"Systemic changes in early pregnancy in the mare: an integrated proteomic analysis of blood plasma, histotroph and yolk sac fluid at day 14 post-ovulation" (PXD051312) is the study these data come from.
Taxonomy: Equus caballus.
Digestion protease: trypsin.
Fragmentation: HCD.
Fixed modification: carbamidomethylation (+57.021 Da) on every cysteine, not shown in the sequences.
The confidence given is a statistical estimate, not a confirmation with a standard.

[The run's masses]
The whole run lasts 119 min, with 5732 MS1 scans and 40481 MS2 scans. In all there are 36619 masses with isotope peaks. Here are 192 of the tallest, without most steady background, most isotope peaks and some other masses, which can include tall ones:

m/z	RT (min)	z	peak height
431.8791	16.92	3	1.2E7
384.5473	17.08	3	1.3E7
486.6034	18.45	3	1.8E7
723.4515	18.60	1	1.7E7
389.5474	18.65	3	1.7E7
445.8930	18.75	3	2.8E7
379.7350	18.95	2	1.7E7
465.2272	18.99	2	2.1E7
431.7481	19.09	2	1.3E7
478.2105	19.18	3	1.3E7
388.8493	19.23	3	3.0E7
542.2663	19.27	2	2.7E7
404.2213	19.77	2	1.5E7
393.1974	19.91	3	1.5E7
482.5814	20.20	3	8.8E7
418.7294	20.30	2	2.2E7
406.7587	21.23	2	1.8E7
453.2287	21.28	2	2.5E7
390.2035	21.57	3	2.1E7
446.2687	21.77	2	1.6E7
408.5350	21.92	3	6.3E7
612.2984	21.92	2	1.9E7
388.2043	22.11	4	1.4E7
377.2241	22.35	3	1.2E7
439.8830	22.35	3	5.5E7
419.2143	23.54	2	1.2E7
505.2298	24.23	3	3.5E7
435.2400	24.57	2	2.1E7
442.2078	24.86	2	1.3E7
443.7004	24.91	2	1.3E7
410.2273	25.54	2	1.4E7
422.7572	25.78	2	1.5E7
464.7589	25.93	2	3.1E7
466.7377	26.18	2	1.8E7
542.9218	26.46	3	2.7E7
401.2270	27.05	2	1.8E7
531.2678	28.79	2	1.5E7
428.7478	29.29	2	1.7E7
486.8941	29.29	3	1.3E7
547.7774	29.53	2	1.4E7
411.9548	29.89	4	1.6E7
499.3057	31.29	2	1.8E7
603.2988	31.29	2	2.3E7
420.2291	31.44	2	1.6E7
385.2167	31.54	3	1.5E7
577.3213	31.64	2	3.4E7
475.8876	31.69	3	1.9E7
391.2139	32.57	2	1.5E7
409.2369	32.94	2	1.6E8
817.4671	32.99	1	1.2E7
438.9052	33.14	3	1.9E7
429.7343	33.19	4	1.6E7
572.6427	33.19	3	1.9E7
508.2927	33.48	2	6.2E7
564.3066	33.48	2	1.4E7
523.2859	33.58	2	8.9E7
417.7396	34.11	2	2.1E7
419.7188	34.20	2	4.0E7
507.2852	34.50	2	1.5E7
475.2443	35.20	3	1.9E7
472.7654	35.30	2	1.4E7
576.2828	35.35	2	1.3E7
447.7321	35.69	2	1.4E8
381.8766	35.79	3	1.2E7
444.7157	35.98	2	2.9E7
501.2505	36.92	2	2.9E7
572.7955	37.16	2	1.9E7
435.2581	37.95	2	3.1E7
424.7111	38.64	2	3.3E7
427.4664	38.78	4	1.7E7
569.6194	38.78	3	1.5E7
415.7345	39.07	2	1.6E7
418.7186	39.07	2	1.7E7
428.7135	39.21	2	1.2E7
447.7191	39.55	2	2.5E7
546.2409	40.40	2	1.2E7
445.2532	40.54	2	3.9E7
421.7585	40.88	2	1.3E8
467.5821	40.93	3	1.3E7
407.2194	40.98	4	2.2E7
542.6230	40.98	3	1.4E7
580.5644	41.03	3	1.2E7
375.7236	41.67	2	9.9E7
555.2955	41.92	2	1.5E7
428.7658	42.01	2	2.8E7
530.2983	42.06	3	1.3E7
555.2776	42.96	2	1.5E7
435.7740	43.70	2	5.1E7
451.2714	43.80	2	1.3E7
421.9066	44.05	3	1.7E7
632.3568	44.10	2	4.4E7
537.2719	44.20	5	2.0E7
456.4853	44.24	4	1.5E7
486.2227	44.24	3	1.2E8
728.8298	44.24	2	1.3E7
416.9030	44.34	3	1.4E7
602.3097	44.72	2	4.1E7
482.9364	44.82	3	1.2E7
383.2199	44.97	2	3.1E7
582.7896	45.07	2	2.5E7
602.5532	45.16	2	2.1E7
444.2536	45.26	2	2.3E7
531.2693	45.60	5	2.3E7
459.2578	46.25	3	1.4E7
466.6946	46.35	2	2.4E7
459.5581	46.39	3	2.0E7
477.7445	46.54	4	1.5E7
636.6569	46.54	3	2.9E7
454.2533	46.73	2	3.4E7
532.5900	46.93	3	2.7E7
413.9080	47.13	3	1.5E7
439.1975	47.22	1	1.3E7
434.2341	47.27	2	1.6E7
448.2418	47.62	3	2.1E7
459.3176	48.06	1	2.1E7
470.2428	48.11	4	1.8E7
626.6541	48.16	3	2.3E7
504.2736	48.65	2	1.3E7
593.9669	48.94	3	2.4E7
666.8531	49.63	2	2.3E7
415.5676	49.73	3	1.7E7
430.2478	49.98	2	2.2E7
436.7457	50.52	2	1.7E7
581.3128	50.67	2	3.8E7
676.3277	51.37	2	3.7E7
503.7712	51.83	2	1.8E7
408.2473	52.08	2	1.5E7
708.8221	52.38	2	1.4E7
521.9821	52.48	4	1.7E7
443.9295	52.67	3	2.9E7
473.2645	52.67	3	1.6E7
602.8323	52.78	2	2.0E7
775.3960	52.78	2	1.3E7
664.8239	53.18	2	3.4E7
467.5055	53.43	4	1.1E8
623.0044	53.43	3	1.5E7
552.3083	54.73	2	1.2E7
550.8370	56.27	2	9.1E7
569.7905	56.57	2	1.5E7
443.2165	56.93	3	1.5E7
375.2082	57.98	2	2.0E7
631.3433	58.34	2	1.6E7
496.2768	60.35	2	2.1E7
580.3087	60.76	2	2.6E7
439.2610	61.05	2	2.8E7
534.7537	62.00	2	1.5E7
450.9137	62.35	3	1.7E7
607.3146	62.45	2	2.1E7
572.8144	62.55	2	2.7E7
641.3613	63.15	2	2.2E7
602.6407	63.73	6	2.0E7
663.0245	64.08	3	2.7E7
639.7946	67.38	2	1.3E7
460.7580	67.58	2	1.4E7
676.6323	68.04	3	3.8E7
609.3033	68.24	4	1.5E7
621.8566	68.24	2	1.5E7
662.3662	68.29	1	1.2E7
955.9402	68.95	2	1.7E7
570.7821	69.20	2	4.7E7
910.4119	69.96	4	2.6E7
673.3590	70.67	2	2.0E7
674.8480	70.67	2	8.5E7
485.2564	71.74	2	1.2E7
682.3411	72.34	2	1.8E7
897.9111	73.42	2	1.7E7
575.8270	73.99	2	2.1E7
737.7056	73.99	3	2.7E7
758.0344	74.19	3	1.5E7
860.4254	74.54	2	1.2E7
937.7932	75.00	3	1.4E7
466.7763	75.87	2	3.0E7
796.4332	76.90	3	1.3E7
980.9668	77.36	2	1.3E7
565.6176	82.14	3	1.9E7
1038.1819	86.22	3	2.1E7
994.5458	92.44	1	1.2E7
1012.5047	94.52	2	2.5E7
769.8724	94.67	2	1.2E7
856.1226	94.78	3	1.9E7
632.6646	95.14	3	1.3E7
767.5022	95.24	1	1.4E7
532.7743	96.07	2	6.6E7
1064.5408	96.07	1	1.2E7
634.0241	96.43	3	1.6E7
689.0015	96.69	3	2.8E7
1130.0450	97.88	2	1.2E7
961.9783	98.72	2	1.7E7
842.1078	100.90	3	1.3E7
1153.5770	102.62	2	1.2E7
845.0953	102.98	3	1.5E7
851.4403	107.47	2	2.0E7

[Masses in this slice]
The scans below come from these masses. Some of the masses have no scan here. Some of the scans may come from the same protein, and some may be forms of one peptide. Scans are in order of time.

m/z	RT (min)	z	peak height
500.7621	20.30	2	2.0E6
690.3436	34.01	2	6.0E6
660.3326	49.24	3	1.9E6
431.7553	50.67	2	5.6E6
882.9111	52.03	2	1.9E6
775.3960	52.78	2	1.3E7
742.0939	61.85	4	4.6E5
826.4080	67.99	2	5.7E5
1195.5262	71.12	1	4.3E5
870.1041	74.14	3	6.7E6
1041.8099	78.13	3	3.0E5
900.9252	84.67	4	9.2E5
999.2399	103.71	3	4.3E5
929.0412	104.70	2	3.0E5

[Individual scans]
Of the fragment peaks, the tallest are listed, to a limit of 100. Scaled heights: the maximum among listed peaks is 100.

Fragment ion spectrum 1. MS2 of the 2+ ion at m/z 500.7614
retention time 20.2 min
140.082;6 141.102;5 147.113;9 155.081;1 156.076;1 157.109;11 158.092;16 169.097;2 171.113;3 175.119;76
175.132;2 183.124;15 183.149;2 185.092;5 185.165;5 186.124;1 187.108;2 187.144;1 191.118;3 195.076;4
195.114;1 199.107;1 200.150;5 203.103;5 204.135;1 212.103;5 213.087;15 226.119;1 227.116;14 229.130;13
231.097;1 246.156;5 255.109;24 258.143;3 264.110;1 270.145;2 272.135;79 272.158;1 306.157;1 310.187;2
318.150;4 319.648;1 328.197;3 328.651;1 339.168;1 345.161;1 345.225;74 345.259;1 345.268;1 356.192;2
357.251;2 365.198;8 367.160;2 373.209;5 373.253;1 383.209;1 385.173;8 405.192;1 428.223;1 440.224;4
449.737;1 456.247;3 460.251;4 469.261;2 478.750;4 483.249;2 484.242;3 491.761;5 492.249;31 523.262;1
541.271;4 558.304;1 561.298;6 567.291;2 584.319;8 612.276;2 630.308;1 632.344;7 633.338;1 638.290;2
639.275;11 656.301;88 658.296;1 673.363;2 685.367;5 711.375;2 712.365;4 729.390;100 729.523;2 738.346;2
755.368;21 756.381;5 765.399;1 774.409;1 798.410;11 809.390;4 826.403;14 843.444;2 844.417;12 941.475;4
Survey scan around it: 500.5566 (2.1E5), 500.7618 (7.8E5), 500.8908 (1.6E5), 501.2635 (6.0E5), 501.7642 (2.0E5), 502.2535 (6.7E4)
Fragment matches: y_1 175.12, y_2 246.16, y_3 345.23, y_4 460.25, y_5 561.30, y_7 729.39, y_7 2+ 365.20, y_8 844.42, b_2 272.14, b_4 440.22, b_5 541.27, b_6 656.30, b_6 2+ 328.65, b_7 755.37, b_8 826.40, y_1-H2O 157.11, y_1-NH3 158.09, y_2-NH3 229.13, y_3-NH3 328.20, y_7-H2O 711.38, y_7-NH3 712.37, y_7-H2O 2+ 356.19, b_2-NH3 255.11, b_4-NH3 2+ 212.10, b_5-H2O 523.26, b_6-H2O 638.29, b_6-NH3 639.28, b_6-H2O 2+ 319.65, b_7-NH3 738.35, b_8-NH3 2+ 405.19, a_8 798.41, prec-H2O 2+ 491.76, prec-NH3 2+ 492.25, internal PA-CO 141.10, internal PA 169.10, internal VA 171.11, internal DP-CO 185.09, internal DP 213.09, internal PAT 270.15, internal DPAT 385.17, internal PATDV 484.24
Peptide call: RDPATDVAR (99%)

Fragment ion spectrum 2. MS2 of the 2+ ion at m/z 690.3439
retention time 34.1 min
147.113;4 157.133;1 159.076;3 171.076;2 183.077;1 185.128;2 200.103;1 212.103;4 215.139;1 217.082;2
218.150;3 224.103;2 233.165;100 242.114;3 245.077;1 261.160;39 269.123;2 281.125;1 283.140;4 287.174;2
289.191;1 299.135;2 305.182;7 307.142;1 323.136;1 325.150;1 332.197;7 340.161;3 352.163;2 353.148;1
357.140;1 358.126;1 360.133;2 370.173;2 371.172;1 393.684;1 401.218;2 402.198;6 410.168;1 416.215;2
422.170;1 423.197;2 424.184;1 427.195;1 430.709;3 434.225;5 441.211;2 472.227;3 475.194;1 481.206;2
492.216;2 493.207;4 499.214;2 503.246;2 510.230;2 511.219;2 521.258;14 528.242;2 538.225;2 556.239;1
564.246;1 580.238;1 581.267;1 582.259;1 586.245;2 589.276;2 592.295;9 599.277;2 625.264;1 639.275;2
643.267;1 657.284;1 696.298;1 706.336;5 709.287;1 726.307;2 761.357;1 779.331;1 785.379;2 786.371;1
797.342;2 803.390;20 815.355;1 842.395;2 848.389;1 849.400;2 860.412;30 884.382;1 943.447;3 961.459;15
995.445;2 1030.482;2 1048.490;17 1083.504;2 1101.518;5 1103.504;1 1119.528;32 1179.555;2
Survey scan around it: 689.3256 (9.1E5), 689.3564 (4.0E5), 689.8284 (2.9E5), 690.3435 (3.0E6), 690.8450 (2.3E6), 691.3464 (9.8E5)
Fragment matches: y_1 147.11, y_2 218.15, y_3 305.18, y_4 434.23, y_5 521.26, y_6 592.30, y_7 706.34, y_8 803.39, y_8 2+ 402.20, y_9 860.41, y_9 2+ 430.71, y_10 961.46, y_11 1048.49, y_12 1119.53, b_2 261.16, b_3 332.20, y_3-H2O 287.17, y_4-H2O 416.22, y_5-H2O 503.25, y_8-H2O 785.38, y_8-NH3 2+ 393.68, y_10-H2O 943.45, y_10-H2O 2+ 472.23, y_11-H2O 1030.48, y_12-H2O 1101.52, b_4-H2O 401.22, a_2 233.17, internal IA-CO 157.13, internal AS 159.08, internal IA 185.13, internal PN 212.10, internal SE 217.08, internal GPN 269.12, internal PNA 283.14, internal GPNA 340.16, internal TGPN 370.17, internal PNASE 499.21, internal PNASES 586.25
Peptide call: FIASTGPNASESAK (99%)

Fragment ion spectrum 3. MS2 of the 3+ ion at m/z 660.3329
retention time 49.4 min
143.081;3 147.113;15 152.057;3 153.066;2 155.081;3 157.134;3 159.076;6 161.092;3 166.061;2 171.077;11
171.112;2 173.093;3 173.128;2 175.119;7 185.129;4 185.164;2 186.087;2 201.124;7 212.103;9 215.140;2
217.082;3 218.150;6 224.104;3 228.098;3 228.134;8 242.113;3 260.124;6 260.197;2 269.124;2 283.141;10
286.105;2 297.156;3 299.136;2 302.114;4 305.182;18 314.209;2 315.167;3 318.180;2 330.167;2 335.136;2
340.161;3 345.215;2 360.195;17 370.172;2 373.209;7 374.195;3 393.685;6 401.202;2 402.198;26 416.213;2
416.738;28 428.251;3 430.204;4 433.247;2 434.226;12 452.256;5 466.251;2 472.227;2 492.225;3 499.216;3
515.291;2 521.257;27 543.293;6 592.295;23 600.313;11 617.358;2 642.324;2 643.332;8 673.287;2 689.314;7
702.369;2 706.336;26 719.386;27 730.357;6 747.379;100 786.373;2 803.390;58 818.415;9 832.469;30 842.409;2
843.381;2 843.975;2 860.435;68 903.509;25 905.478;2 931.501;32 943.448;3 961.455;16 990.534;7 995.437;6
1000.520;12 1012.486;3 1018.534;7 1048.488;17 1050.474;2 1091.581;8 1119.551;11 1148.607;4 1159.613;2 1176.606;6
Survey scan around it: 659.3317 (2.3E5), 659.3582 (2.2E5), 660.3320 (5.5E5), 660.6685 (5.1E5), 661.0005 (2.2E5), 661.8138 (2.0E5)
Compared with scan 2, this peptide measures about 599.30 Da heavier. Recurring here: that scan's y_4, y_5, y_6, y_7, y_8, y_8 2+, y_10 and y_11. Shifted by that mass: that scan's b_3 to 931.50 (b_9 here).
Fragment matches: y_1 147.11, y_2 218.15, y_3 305.18, y_4 434.23, y_5 521.26, y_6 592.30, y_7 706.34, y_8 803.39, y_8 2+ 402.20, y_10 961.46, y_11 1048.49, b_4 430.20, b_5 543.29, b_6 600.31, b_7 747.38, b_7 2+ 374.20, b_9 931.50, b_9 2+ 466.25, b_10 1018.53, b_12 1176.61, y_2-NH3 201.12, y_4-H2O 416.21, y_7-NH3 689.31, y_8-NH3 2+ 393.69, y_9-H2O 842.41, y_9-NH3 843.38, y_10-H2O 943.45, y_10-H2O 2+ 472.23, b_7-NH3 730.36, b_10-H2O 1000.52, a_5 515.29, a_7 719.39, a_9 903.51, a_10 990.53, a_12 1148.61, internal GP 155.08, internal IA-CO 157.13, internal AS 159.08, internal LG 171.11, internal IA 185.13, internal NA 186.09, internal PN 212.10, internal SE 217.08, internal AST-H2O 242.11, internal AST 260.12, internal GPN 269.12, internal PNA 283.14, internal LGF 318.18, internal GPNA 340.16, internal TGPN 370.17, internal IAST 373.21, internal PNASE 499.22
Peptide call: SGERLGFIASTGPNASESAK (98%)

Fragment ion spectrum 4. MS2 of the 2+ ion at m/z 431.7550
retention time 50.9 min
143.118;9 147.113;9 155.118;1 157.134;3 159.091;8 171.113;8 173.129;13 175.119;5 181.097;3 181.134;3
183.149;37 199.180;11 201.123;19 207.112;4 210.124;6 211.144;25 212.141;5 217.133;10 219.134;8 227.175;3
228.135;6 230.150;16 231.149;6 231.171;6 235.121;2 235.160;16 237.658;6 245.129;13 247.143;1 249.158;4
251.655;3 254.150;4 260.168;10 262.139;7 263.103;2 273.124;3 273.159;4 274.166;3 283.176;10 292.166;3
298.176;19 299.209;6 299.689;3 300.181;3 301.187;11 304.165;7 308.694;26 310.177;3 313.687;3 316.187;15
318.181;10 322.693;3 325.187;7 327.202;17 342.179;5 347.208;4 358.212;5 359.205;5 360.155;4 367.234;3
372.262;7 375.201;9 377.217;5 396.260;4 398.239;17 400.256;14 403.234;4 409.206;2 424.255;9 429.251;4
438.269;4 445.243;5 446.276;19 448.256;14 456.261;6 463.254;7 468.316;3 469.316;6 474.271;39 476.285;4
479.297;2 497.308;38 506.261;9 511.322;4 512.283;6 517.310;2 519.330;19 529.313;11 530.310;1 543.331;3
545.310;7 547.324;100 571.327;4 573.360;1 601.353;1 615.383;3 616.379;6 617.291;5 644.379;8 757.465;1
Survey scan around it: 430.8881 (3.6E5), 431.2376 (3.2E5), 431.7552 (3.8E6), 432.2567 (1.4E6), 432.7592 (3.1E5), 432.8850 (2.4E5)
Fragment matches: y_2 219.13, y_3 316.19, y_4 463.25, b_2 230.15, b_3 301.19, b_4 400.26, b_5 547.32, b_5 2+ 274.17, b_6 644.38, b_6 2+ 322.69, b_7 757.47, y_2-H2O 201.12, y_3-H2O 298.18, y_4-H2O 445.24, b_2-H2O 212.14, b_3-H2O 283.18, b_5-H2O 529.31, b_6-H2O 2+ 313.69, a_4 372.26, a_5 519.33, a_6 616.38, internal KAV 299.21, internal AVF 318.18, internal FPL 358.21, internal KAVF 446.28
Peptide call: TKAVFPLS (99%)

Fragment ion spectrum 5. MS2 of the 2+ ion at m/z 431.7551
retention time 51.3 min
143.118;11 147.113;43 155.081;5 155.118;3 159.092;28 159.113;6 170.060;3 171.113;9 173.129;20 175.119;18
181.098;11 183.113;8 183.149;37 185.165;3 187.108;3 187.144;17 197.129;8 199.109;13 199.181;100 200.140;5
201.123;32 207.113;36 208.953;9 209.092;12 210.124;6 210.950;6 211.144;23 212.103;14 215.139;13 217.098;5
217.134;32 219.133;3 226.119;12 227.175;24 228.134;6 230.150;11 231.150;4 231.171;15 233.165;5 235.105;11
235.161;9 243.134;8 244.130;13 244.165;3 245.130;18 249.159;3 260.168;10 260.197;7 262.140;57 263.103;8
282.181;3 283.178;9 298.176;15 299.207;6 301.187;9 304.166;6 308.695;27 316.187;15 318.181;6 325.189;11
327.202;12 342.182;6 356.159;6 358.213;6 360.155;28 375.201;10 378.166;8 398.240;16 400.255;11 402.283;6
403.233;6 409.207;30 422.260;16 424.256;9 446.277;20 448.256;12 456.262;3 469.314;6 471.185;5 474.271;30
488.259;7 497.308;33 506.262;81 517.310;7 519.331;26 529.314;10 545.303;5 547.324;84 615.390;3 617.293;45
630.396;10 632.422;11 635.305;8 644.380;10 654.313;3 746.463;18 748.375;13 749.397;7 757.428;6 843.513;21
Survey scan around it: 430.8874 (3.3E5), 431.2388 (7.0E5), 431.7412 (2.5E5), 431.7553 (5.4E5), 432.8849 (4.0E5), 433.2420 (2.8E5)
Same precursor as scan 4 and at about the same time. Recurring here: that scan's b_2, b_3, b_4, b_5, b_6, y_2 and y_3.
Fragment matches: y_2 219.13, y_3 316.19, b_2 230.15, b_3 301.19, b_4 400.26, b_5 547.32, b_6 644.38, y_2-H2O 201.12, y_3-H2O 298.18, b_3-H2O 283.18, b_5-H2O 529.31, a_5 519.33
Peptide call: TKAVFPLS (55%)

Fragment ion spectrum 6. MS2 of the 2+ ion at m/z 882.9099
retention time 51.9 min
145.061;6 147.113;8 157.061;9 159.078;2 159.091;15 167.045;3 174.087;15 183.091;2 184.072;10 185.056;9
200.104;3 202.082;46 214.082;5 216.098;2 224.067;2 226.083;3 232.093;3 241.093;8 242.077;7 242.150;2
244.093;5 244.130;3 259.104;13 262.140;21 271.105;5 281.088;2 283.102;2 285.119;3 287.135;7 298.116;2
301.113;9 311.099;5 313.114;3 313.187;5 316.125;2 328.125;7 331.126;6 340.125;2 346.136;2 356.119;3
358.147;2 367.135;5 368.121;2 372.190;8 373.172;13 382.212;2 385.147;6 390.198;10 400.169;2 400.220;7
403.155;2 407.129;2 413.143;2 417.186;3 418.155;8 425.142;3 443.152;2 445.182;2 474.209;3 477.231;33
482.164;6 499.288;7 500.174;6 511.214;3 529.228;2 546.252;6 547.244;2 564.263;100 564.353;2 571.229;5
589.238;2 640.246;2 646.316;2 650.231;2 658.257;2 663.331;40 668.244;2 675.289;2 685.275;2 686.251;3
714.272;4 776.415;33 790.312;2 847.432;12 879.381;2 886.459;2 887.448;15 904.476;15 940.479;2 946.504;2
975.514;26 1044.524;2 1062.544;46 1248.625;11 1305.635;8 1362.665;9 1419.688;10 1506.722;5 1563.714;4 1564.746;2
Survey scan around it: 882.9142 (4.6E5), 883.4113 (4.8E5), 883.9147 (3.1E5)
Fragment matches: y_1 147.11, y_2 262.14, y_3 390.20, y_4 477.23, y_5 564.26, y_6 663.33, y_7 776.42, y_8 904.48, y_9 975.51, y_10 1062.54, y_11 1248.63, y_12 1305.64, y_13 1362.67, y_14 1419.69, y_15 1506.72, b_2 202.08, b_3 259.10, b_4 346.14, b_5 403.16, b_9 790.31, y_2-H2O 244.13, y_3-H2O 372.19, y_3-NH3 373.17, y_5-H2O 546.25, y_8-H2O 886.46, y_8-NH3 887.45, y_10-H2O 1044.52, b_2-H2O 184.07, b_2-NH3 185.06, b_3-H2O 241.09, b_3-NH3 242.08, b_4-H2O 328.13, b_5-H2O 385.15, b_6-NH3 443.15, b_7-NH3 500.17, b_8-H2O 685.28, b_8-NH3 686.25, a_2 174.09, internal SG 145.06, internal SA 159.08, internal AQ 200.10, internal SGS-H2O 214.08, internal SQ 216.10, internal SGS 232.09, internal QL 242.15, internal QD 244.09, internal SAQ 287.14, internal SQD-H2O 313.11, internal AQL 313.19, internal SQD 331.13, internal SAQL 400.22, internal SSQD 418.16, immonium W 159.09
Peptide call: NSGSGGGWSAQLVSSQDK (99%)

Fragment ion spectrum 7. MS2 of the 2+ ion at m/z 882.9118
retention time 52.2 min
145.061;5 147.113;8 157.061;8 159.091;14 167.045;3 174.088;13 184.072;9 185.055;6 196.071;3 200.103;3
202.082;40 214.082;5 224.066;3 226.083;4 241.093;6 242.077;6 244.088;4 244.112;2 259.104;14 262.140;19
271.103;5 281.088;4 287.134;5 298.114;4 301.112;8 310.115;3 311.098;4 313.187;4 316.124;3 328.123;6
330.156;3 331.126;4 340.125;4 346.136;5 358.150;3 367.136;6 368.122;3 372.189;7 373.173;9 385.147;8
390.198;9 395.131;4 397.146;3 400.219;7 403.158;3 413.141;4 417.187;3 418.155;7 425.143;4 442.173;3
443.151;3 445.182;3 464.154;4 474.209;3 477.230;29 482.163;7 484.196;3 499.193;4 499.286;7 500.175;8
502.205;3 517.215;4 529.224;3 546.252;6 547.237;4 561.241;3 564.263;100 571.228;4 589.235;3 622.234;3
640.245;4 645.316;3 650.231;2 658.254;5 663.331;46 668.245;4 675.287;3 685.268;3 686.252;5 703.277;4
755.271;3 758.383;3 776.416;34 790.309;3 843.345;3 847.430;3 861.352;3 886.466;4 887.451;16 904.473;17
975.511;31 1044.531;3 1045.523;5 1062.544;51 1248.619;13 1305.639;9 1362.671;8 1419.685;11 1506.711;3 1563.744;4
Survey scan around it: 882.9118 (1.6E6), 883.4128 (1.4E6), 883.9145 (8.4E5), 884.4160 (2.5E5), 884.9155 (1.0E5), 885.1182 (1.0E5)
Same precursor as scan 6 and at about the same time. The peaks in common include scan 6's y_8, y_9, y_10, y_11, y_12, y_13, y_14 and y_15.
Fragment matches: y_1 147.11, y_2 262.14, y_3 390.20, y_4 477.23, y_5 564.26, y_6 663.33, y_7 776.42, y_8 904.47, y_9 975.51, y_10 1062.54, y_11 1248.62, y_12 1305.64, y_13 1362.67, y_14 1419.69, y_15 1506.71, y_16 1563.74, b_2 202.08, b_3 259.10, b_4 346.14, b_5 403.16, b_8 703.28, b_9 790.31, b_10 861.35, y_3-H2O 372.19, y_3-NH3 373.17, y_5-H2O 546.25, y_5-NH3 547.24, y_6-H2O 645.32, y_8-H2O 886.47, y_8-NH3 887.45, y_10-H2O 1044.53, y_10-NH3 1045.52, b_2-H2O 184.07, b_2-NH3 185.06, b_3-H2O 241.09, b_3-NH3 242.08, b_4-H2O 328.12, b_5-H2O 385.15, b_6-H2O 442.17, b_6-NH3 443.15, b_7-H2O 499.19, b_7-NH3 500.18, b_8-H2O 685.27, b_8-NH3 686.25, b_10-H2O 843.35, a_2 174.09, a_8 675.29, internal SG 145.06, internal AQ 200.10, internal SAQ 287.13, internal AQL 313.19, internal SQD 331.13, internal GGGW 358.15, internal SAQL 400.22, internal SSQD 418.16, immonium W 159.09
Peptide call: NSGSGGGWSAQLVSSQDK (99%)

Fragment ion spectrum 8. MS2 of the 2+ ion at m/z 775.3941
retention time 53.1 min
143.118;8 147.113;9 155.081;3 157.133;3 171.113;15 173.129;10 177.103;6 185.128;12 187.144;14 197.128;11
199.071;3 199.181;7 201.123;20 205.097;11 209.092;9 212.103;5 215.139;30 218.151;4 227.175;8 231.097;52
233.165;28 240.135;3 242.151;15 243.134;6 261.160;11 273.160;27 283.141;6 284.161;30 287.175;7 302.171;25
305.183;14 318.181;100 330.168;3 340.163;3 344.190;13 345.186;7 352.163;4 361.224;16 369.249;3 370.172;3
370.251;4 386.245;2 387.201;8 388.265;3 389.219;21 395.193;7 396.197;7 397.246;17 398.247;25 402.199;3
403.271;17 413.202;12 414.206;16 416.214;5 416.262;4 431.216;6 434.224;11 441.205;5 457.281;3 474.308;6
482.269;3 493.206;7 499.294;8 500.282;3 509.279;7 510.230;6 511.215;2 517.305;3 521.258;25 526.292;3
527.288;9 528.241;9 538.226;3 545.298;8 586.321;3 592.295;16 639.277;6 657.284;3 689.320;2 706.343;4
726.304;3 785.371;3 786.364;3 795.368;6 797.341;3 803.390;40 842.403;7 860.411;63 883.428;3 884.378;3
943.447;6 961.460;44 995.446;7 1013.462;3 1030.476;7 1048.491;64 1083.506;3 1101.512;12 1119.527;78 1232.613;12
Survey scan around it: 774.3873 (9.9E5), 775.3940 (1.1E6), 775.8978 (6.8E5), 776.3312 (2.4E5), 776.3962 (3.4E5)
Against scan 2, the neutral mass is about 170.10 Da heavier. Recurring here: that scan's y_6, y_7, y_8, y_8 2+, y_9, y_10, y_11 and y_12.
Fragment matches: y_1 147.11, y_2 218.15, y_3 305.18, y_4 434.22, y_5 521.26, y_6 592.30, y_7 706.34, y_8 803.39, y_8 2+ 402.20, y_9 860.41, y_10 961.46, y_11 1048.49, y_12 1119.53, y_13 1232.61, b_2 171.11, b_3 318.18, y_2-NH3 201.12, y_3-H2O 287.18, y_4-H2O 416.21, y_8-NH3 786.36, y_9-H2O 842.40, y_10-H2O 943.45, y_11-H2O 1030.48, y_12-H2O 1101.51, a_2 143.12, internal GP 155.08, internal IA-CO 157.13, internal GF-CO 177.10, internal IA 185.13, internal GF 205.10, internal PN 212.10, internal FI-CO 233.17, internal FI 261.16, internal PNA 283.14, internal GPNA 340.16, internal TGPN 370.17, internal GFIA 389.22
Peptide call: LGFIASTGPNASESAK (99%)

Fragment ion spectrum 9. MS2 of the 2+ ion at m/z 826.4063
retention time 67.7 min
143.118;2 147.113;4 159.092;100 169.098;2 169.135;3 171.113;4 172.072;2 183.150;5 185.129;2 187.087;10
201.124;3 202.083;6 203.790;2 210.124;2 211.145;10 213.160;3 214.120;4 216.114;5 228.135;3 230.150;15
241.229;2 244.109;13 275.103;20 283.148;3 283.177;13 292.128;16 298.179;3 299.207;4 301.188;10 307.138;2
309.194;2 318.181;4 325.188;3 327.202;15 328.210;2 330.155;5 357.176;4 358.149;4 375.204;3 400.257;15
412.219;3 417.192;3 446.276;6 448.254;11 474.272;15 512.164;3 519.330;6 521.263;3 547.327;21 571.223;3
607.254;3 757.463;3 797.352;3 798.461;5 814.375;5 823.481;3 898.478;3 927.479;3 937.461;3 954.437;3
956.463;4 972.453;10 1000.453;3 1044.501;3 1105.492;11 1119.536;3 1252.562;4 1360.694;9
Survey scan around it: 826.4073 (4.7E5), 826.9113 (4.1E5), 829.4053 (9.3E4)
Against scan 4, the neutral mass is about 789.30 Da heavier. The peaks in common include that scan's b_2, b_3, b_4, b_5 and b_7. Shifted by that mass: scan 4's y_3 to 1105.49 (y_12 here), y_4 to 1252.56 (y_13 here).
Fragment matches: y_2 292.13, y_7 607.25, y_12 1105.49, y_13 1252.56, b_2 230.15, b_3 301.19, b_4 400.26, b_5 547.33, b_7 757.46, b_15 1360.69, b_3-H2O 283.18, a_5 519.33, internal AV-CO 143.12, internal AV 171.11, internal GGG 172.07, internal PL-CO 183.15, internal LS 201.12, internal SN 202.08, internal PL 211.15, internal GW-CO 216.11, internal GW 244.11, internal PLS 298.18, internal KAV 299.21, internal AVF 318.18, internal GGGW 358.15, internal PLSN 412.22, internal KAVF 446.28, immonium W 159.09
Peptide call: TKAVFPLSNSGSGGGWS (75%)

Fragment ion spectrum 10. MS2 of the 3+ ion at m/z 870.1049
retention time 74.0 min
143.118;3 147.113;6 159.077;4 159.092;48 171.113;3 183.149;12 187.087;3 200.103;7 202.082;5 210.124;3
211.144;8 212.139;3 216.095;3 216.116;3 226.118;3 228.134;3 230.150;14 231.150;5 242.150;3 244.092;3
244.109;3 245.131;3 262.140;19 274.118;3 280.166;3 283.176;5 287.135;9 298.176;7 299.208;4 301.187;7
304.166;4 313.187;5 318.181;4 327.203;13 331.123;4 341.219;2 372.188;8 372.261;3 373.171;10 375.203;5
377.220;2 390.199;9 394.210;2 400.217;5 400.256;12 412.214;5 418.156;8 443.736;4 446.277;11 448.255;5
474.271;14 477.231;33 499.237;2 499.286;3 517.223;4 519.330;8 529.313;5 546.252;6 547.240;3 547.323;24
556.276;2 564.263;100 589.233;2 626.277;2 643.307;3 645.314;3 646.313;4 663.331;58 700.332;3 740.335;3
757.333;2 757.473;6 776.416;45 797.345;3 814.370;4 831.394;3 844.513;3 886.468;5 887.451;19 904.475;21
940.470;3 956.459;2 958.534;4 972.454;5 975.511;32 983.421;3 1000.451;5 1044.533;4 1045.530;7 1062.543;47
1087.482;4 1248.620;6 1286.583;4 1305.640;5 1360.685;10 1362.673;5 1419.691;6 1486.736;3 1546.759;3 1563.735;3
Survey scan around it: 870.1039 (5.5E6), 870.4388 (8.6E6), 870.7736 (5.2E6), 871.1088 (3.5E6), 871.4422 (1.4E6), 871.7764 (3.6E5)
Compared with scan 7, this peptide measures about 843.48 Da heavier. Recurring here: that scan's y_8, y_9, y_10, y_11, y_12, y_13, y_14 and y_16. Shifted by that mass: that scan's b_8 to 1546.76 (b_16 here).
Fragment matches: y_1 147.11, y_2 262.14, y_3 390.20, y_4 477.23, y_5 564.26, y_6 663.33, y_7 776.42, y_8 904.48, y_9 975.51, y_10 1062.54, y_11 1248.62, y_12 1305.64, y_13 1362.67, y_14 1419.69, y_16 1563.74, b_2 230.15, b_3 301.19, b_4 400.26, b_5 547.32, b_9 958.53, b_15 1360.69, b_16 1546.76, y_3-H2O 372.19, y_3-NH3 373.17, y_3-NH3 2+ 187.09, y_5-H2O 546.25, y_5-NH3 547.24, y_5-NH3 2+ 274.12, y_6-H2O 645.31, y_8-H2O 886.47, y_8-NH3 887.45, y_8-H2O 2+ 443.74, y_10-H2O 1044.53, b_2-H2O 212.14, b_3-H2O 283.18, b_5-H2O 529.31, a_4 372.26, a_5 519.33, internal AV-CO 143.12, internal SA 159.08, internal AV 171.11, internal PL-CO 183.15, internal AQ 200.10, internal SN 202.08, internal PL 211.14, internal QL 242.15, internal QD 244.09, internal GW 244.11, internal PLS-H2O 280.17, internal SAQ 287.14, internal PLS 298.18, internal KAV 299.21, internal AQL 313.19, internal AVF 318.18, internal SQD 331.12, internal QLV 341.22, internal SAQL 400.22, internal SSQD 418.16, internal KAVF 446.28, internal PLSNSG 556.28, immonium W 159.09
Peptide call: TKAVFPLSNSGSGGGWSAQLVSSQDK (99%)

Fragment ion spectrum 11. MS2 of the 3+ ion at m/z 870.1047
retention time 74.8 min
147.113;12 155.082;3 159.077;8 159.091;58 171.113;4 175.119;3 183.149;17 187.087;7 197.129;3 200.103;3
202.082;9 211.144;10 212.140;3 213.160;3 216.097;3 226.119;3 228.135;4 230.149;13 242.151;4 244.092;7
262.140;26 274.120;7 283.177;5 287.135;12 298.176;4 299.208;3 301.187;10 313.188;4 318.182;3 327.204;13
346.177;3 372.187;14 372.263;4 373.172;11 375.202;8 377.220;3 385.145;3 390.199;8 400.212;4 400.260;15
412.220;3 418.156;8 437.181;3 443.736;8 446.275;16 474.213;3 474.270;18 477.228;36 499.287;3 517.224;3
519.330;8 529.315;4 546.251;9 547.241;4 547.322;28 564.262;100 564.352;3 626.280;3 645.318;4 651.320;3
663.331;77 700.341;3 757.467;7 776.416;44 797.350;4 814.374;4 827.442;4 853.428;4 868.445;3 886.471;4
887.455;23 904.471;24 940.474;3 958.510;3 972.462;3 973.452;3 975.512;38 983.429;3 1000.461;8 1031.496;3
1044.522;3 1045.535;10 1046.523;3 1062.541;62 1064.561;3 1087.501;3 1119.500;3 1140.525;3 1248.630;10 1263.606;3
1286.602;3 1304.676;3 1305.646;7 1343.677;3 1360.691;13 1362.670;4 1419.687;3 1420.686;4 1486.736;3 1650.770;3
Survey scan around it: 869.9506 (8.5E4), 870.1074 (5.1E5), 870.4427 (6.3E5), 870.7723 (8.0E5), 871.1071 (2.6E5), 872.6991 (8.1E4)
The same precursor as scan 10. The peaks in common include scan 10's y_7, y_8, y_9, y_10, y_11, y_12, y_13 and y_14.
Fragment matches: y_1 147.11, y_2 262.14, y_3 390.20, y_4 477.23, y_5 564.26, y_6 663.33, y_7 776.42, y_8 904.47, y_9 975.51, y_10 1062.54, y_11 1248.63, y_12 1305.65, y_13 1362.67, y_14 1419.69, y_17 1650.77, y_21 2+ 1031.50, b_2 230.15, b_3 301.19, b_4 400.26, b_5 547.32, b_7 757.47, b_15 1360.69, y_3-H2O 372.19, y_3-NH3 373.17, y_3-NH3 2+ 187.09, y_5-H2O 546.25, y_5-NH3 547.24, y_5-NH3 2+ 274.12, y_6-H2O 645.32, y_8-H2O 886.47, y_8-NH3 887.46, y_8-H2O 2+ 443.74, y_10-H2O 1044.52, b_2-H2O 212.14, b_3-H2O 283.18, b_5-H2O 529.32, a_4 372.26, a_5 519.33, internal SA 159.08, internal AV 171.11, internal PL-CO 183.15, internal AQ 200.10, internal SN 202.08, internal PL 211.14, internal LV 213.16, internal SQ 216.10, internal QL 242.15, internal QD 244.09, internal SAQ 287.14, internal PLS 298.18, internal KAV 299.21, internal AQL 313.19, internal AVF 318.18, internal PLSN 412.22, internal SSQD 418.16, internal KAVF 446.28, immonium W 159.09, y_14 isotope 1420.69
Peptide call: TKAVFPLSNSGSGGGWSAQLVSSQDK (99%)

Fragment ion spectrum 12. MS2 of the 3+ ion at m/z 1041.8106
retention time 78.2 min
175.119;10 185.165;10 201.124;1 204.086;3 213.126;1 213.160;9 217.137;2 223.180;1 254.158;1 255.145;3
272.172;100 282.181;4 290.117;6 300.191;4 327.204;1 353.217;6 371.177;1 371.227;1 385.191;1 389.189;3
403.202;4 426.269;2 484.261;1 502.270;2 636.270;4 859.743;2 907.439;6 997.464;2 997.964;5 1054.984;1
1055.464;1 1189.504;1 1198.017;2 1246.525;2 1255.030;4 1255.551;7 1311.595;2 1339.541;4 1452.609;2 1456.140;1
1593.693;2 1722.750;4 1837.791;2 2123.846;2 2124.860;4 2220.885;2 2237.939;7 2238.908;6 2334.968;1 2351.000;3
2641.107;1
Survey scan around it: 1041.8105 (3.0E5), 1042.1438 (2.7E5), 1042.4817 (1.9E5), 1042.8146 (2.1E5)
Fragment matches: y_1 175.12, y_2 272.17, y_8 907.44, y_19 2+ 997.46, y_20 2+ 1054.98, y_23 2+ 1198.02, y_24 2+ 1255.03, y_25 2+ 1311.60, y_28 2+ 1456.14, b_2 213.16, b_3 300.19, b_4 371.23, b_5 502.27, y_2-NH3 255.15, y_23-NH3 2+ 1189.50, y_24-NH3 2+ 1246.53, b_3-H2O 282.18, b_4-H2O 353.22, b_5-H2O 484.26, a_2 185.17, internal LS 201.12, internal SAM 290.12, internal LSAM 403.20
Peptide call: VLSAMINGNDDNGVISGNWSGDYSGGRDPR (90%)

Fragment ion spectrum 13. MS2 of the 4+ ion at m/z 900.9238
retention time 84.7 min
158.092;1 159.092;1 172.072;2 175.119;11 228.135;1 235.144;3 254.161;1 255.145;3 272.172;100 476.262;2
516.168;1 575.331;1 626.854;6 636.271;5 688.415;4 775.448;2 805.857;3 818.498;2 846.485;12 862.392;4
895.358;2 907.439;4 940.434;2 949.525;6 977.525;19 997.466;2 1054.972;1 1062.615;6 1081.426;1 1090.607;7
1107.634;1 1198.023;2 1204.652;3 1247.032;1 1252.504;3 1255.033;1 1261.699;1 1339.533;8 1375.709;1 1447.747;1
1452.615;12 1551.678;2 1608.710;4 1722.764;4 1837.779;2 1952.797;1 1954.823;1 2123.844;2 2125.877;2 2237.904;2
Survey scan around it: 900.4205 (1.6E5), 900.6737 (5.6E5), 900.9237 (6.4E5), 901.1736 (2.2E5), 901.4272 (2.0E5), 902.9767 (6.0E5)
Fragment matches: y_1 175.12, y_2 272.17, y_8 907.44, y_15 2+ 805.86, y_16 2+ 862.39, y_18 2+ 940.43, y_19 2+ 997.47, y_20 2+ 1054.97, y_23 2+ 1198.02, y_24 2+ 1255.03, b_4 476.26, b_5 575.33, b_6 688.42, b_7 775.45, b_8 846.49, b_9 977.53, b_10 1090.61, b_11 1204.65, b_13 1375.71, y_1-NH3 158.09, y_2-H2O 254.16, y_2-NH3 255.15, a_2 235.14, a_9 949.53, a_10 1062.62, internal NG 172.07, internal IN 228.14, immonium W 159.09
Peptide call: YVGRVLSAMINGNDDNGVISGNWSGDYSGGRDPR via the M+2 peak (98%)

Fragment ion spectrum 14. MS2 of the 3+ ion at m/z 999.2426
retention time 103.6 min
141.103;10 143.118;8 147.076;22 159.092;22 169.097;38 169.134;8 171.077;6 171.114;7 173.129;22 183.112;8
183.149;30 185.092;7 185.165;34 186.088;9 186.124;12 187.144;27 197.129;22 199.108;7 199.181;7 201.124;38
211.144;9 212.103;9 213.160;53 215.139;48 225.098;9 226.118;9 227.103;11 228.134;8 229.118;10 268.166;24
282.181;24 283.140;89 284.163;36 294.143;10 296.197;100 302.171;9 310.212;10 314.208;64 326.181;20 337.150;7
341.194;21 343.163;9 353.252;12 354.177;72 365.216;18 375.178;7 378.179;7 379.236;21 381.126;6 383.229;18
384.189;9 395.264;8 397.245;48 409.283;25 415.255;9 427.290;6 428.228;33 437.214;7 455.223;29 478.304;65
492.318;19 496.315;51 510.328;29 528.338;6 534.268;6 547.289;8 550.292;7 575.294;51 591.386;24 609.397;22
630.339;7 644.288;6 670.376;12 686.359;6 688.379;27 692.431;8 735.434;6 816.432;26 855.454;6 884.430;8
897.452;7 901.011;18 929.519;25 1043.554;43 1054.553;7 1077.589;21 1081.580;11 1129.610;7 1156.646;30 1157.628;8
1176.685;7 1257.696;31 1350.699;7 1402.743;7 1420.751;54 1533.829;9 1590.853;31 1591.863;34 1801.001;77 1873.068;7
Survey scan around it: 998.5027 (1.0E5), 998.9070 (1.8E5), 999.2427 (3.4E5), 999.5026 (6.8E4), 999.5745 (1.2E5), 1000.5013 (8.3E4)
Fragment matches: y_3 341.19, y_4 428.23, y_5 575.29, y_6 688.38, y_7 816.43, y_8 929.52, y_9 1043.55, y_10 1156.65, y_11 1257.70, y_12 1420.75, y_13 1533.83, y_14 1590.85, y_16 1801.00, y_16 2+ 901.01, y_20 2+ 1077.59, b_2 213.16, b_3 314.21, b_4 427.29, y_2-H2O 186.12, y_6-H2O 670.38, y_12-H2O 1402.74, b_3-H2O 296.20, b_4-H2O 409.28, b_5-H2O 496.32, b_6-H2O 609.40, b_12-H2O 1176.69, a_2 185.17, internal PA-CO 141.10, internal IG-CO 143.12, internal PA 169.10, internal IG 171.11, internal IS-CO 173.13, internal IS-H2O 183.11, internal PI-CO 183.15, internal AN 186.09, internal LT-CO 187.14, internal LT-H2O 197.13, internal TP 199.11, internal IS 201.12, internal PI 211.14, internal LT 215.14, internal SH 225.10, internal LN 228.13, internal PIG 268.17, internal API 282.18, internal PAN 283.14, internal TIS 302.17, internal PANA 354.18, internal LTPA 383.23, internal TPAN 384.19, internal LTIS 415.26, y_14 isotope 1591.86
Peptide call: VLTISILTPANAPIGLYTLNLQIFSHGK via the M+1 peak (99%)

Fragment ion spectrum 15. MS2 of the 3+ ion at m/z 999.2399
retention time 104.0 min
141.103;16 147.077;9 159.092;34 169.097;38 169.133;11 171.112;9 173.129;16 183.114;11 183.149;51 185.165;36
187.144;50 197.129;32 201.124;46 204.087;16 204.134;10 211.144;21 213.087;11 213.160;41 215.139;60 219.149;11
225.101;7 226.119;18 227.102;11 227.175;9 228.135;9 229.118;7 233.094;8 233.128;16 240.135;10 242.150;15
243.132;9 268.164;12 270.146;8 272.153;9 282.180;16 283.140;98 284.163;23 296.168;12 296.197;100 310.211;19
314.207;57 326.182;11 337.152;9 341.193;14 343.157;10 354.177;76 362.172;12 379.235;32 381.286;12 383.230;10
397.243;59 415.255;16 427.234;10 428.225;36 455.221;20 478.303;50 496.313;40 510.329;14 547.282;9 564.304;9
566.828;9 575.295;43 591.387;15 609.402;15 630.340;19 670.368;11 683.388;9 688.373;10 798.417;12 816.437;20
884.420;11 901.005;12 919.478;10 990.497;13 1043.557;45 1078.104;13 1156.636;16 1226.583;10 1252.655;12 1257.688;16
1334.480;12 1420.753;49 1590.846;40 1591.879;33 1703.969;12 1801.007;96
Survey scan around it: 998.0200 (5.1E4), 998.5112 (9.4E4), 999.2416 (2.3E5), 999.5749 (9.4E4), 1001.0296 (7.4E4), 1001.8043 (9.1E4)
Fragment matches: y_2 204.13, y_3 341.19, y_4 428.23, y_5 575.30, y_6 688.37, y_7 816.44, y_9 1043.56, y_10 1156.64, y_11 1257.69, y_12 1420.75, y_14 1590.85, y_15 1703.97, y_16 1801.01, y_16 2+ 901.01, b_2 213.16, b_3 314.21, y_6-H2O 670.37, y_7-H2O 798.42, b_3-H2O 296.20, b_5-H2O 496.31, b_6-H2O 609.40, a_2 185.17, internal PIG 268.16, internal TPA 270.15, internal API 282.18, internal PAN 283.14, internal PANA 354.18, internal LTPA 383.23, internal LTIS 415.26
Peptide call: VLTISILTPANAPIGLYTLNLQIFSHGK via the M+1 peak (99%)

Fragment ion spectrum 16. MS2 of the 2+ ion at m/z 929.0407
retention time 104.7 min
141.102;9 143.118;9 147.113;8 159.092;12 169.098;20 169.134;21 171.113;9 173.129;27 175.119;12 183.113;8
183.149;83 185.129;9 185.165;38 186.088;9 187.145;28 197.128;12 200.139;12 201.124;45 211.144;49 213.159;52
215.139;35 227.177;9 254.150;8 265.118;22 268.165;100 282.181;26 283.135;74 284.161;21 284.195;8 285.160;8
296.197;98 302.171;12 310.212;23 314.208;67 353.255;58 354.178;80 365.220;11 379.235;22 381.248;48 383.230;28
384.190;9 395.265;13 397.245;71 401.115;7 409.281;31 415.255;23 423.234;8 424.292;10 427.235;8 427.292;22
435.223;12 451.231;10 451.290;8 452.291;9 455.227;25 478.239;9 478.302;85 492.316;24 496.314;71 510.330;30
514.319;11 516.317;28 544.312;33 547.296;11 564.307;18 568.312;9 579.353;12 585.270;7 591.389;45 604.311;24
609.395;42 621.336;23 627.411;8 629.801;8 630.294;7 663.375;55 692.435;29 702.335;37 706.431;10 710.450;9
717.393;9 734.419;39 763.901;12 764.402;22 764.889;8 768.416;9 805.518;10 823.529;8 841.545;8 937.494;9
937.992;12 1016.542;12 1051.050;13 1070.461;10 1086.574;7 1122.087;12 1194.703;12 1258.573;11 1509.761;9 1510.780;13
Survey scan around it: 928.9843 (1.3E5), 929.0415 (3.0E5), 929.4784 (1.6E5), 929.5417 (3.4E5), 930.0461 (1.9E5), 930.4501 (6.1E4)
Fragment matches: y_6 663.38, y_7 734.42, y_10 1016.54, b_2 213.16, b_3 314.21, b_4 427.29, b_5 514.32, b_6 627.41, b_8 841.55, b_12 1194.70, y_2-H2O 265.12, y_4-H2O 435.22, b_3-H2O 296.20, b_4-H2O 409.28, b_5-H2O 496.31, b_6-H2O 609.40, b_8-H2O 823.53, a_2 185.17, internal PIG 268.17, internal API 282.18, internal TIS-H2O 284.16, internal IGL 284.20, internal TIS 302.17, internal PANA 354.18, internal PIGL 381.25, internal LTPA 383.23, internal TPAN 384.19, internal LTIS 415.26, internal PANAP 451.23, internal PIGLY 544.31
Peptide call: VLTISILTPANAPIGLYT (90%)

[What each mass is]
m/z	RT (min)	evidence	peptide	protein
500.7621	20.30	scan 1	RDPATDVAR	TGM3
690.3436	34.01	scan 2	FIASTGPNASESAK	TGM3
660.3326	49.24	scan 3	SGERLGFIASTGPNASESAK	TGM3
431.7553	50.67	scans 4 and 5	TKAVFPLS	TGM3
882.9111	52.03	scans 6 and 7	NSGSGGGWSAQLVSSQDK	TGM3
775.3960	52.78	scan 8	LGFIASTGPNASESAK	TGM3
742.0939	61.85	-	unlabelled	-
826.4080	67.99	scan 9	TKAVFPLSNSGSGGGWS (uncertain)	TGM3, if the peptide is right
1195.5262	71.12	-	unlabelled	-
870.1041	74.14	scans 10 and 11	TKAVFPLSNSGSGGGWSAQLVSSQDK	TGM3
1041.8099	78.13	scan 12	VLSAMINGNDDNGVISGNWSGDYSGGRDPR	TGM3
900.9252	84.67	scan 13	YVGRVLSAMINGNDDNGVISGNWSGDYSGGRDPR via the M+2 peak	TGM3
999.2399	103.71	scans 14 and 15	VLTISILTPANAPIGLYTLNLQIFSHGK via the M+1 peak	TGM3
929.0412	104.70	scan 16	VLTISILTPANAPIGLYT	TGM3

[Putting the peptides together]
- Scans 1, 2, 3, 4, 6, 7, 8, 10, 11, 12, 13, 14, 15 and 16: 11 peptides of protein-glutamine gamma-glutamyltransferase (TGM3, F6YMM5). These scans cover residues 50-123, 202-210 and 216-249 of its 694 residues. Scans 5 and 9 may belong here too.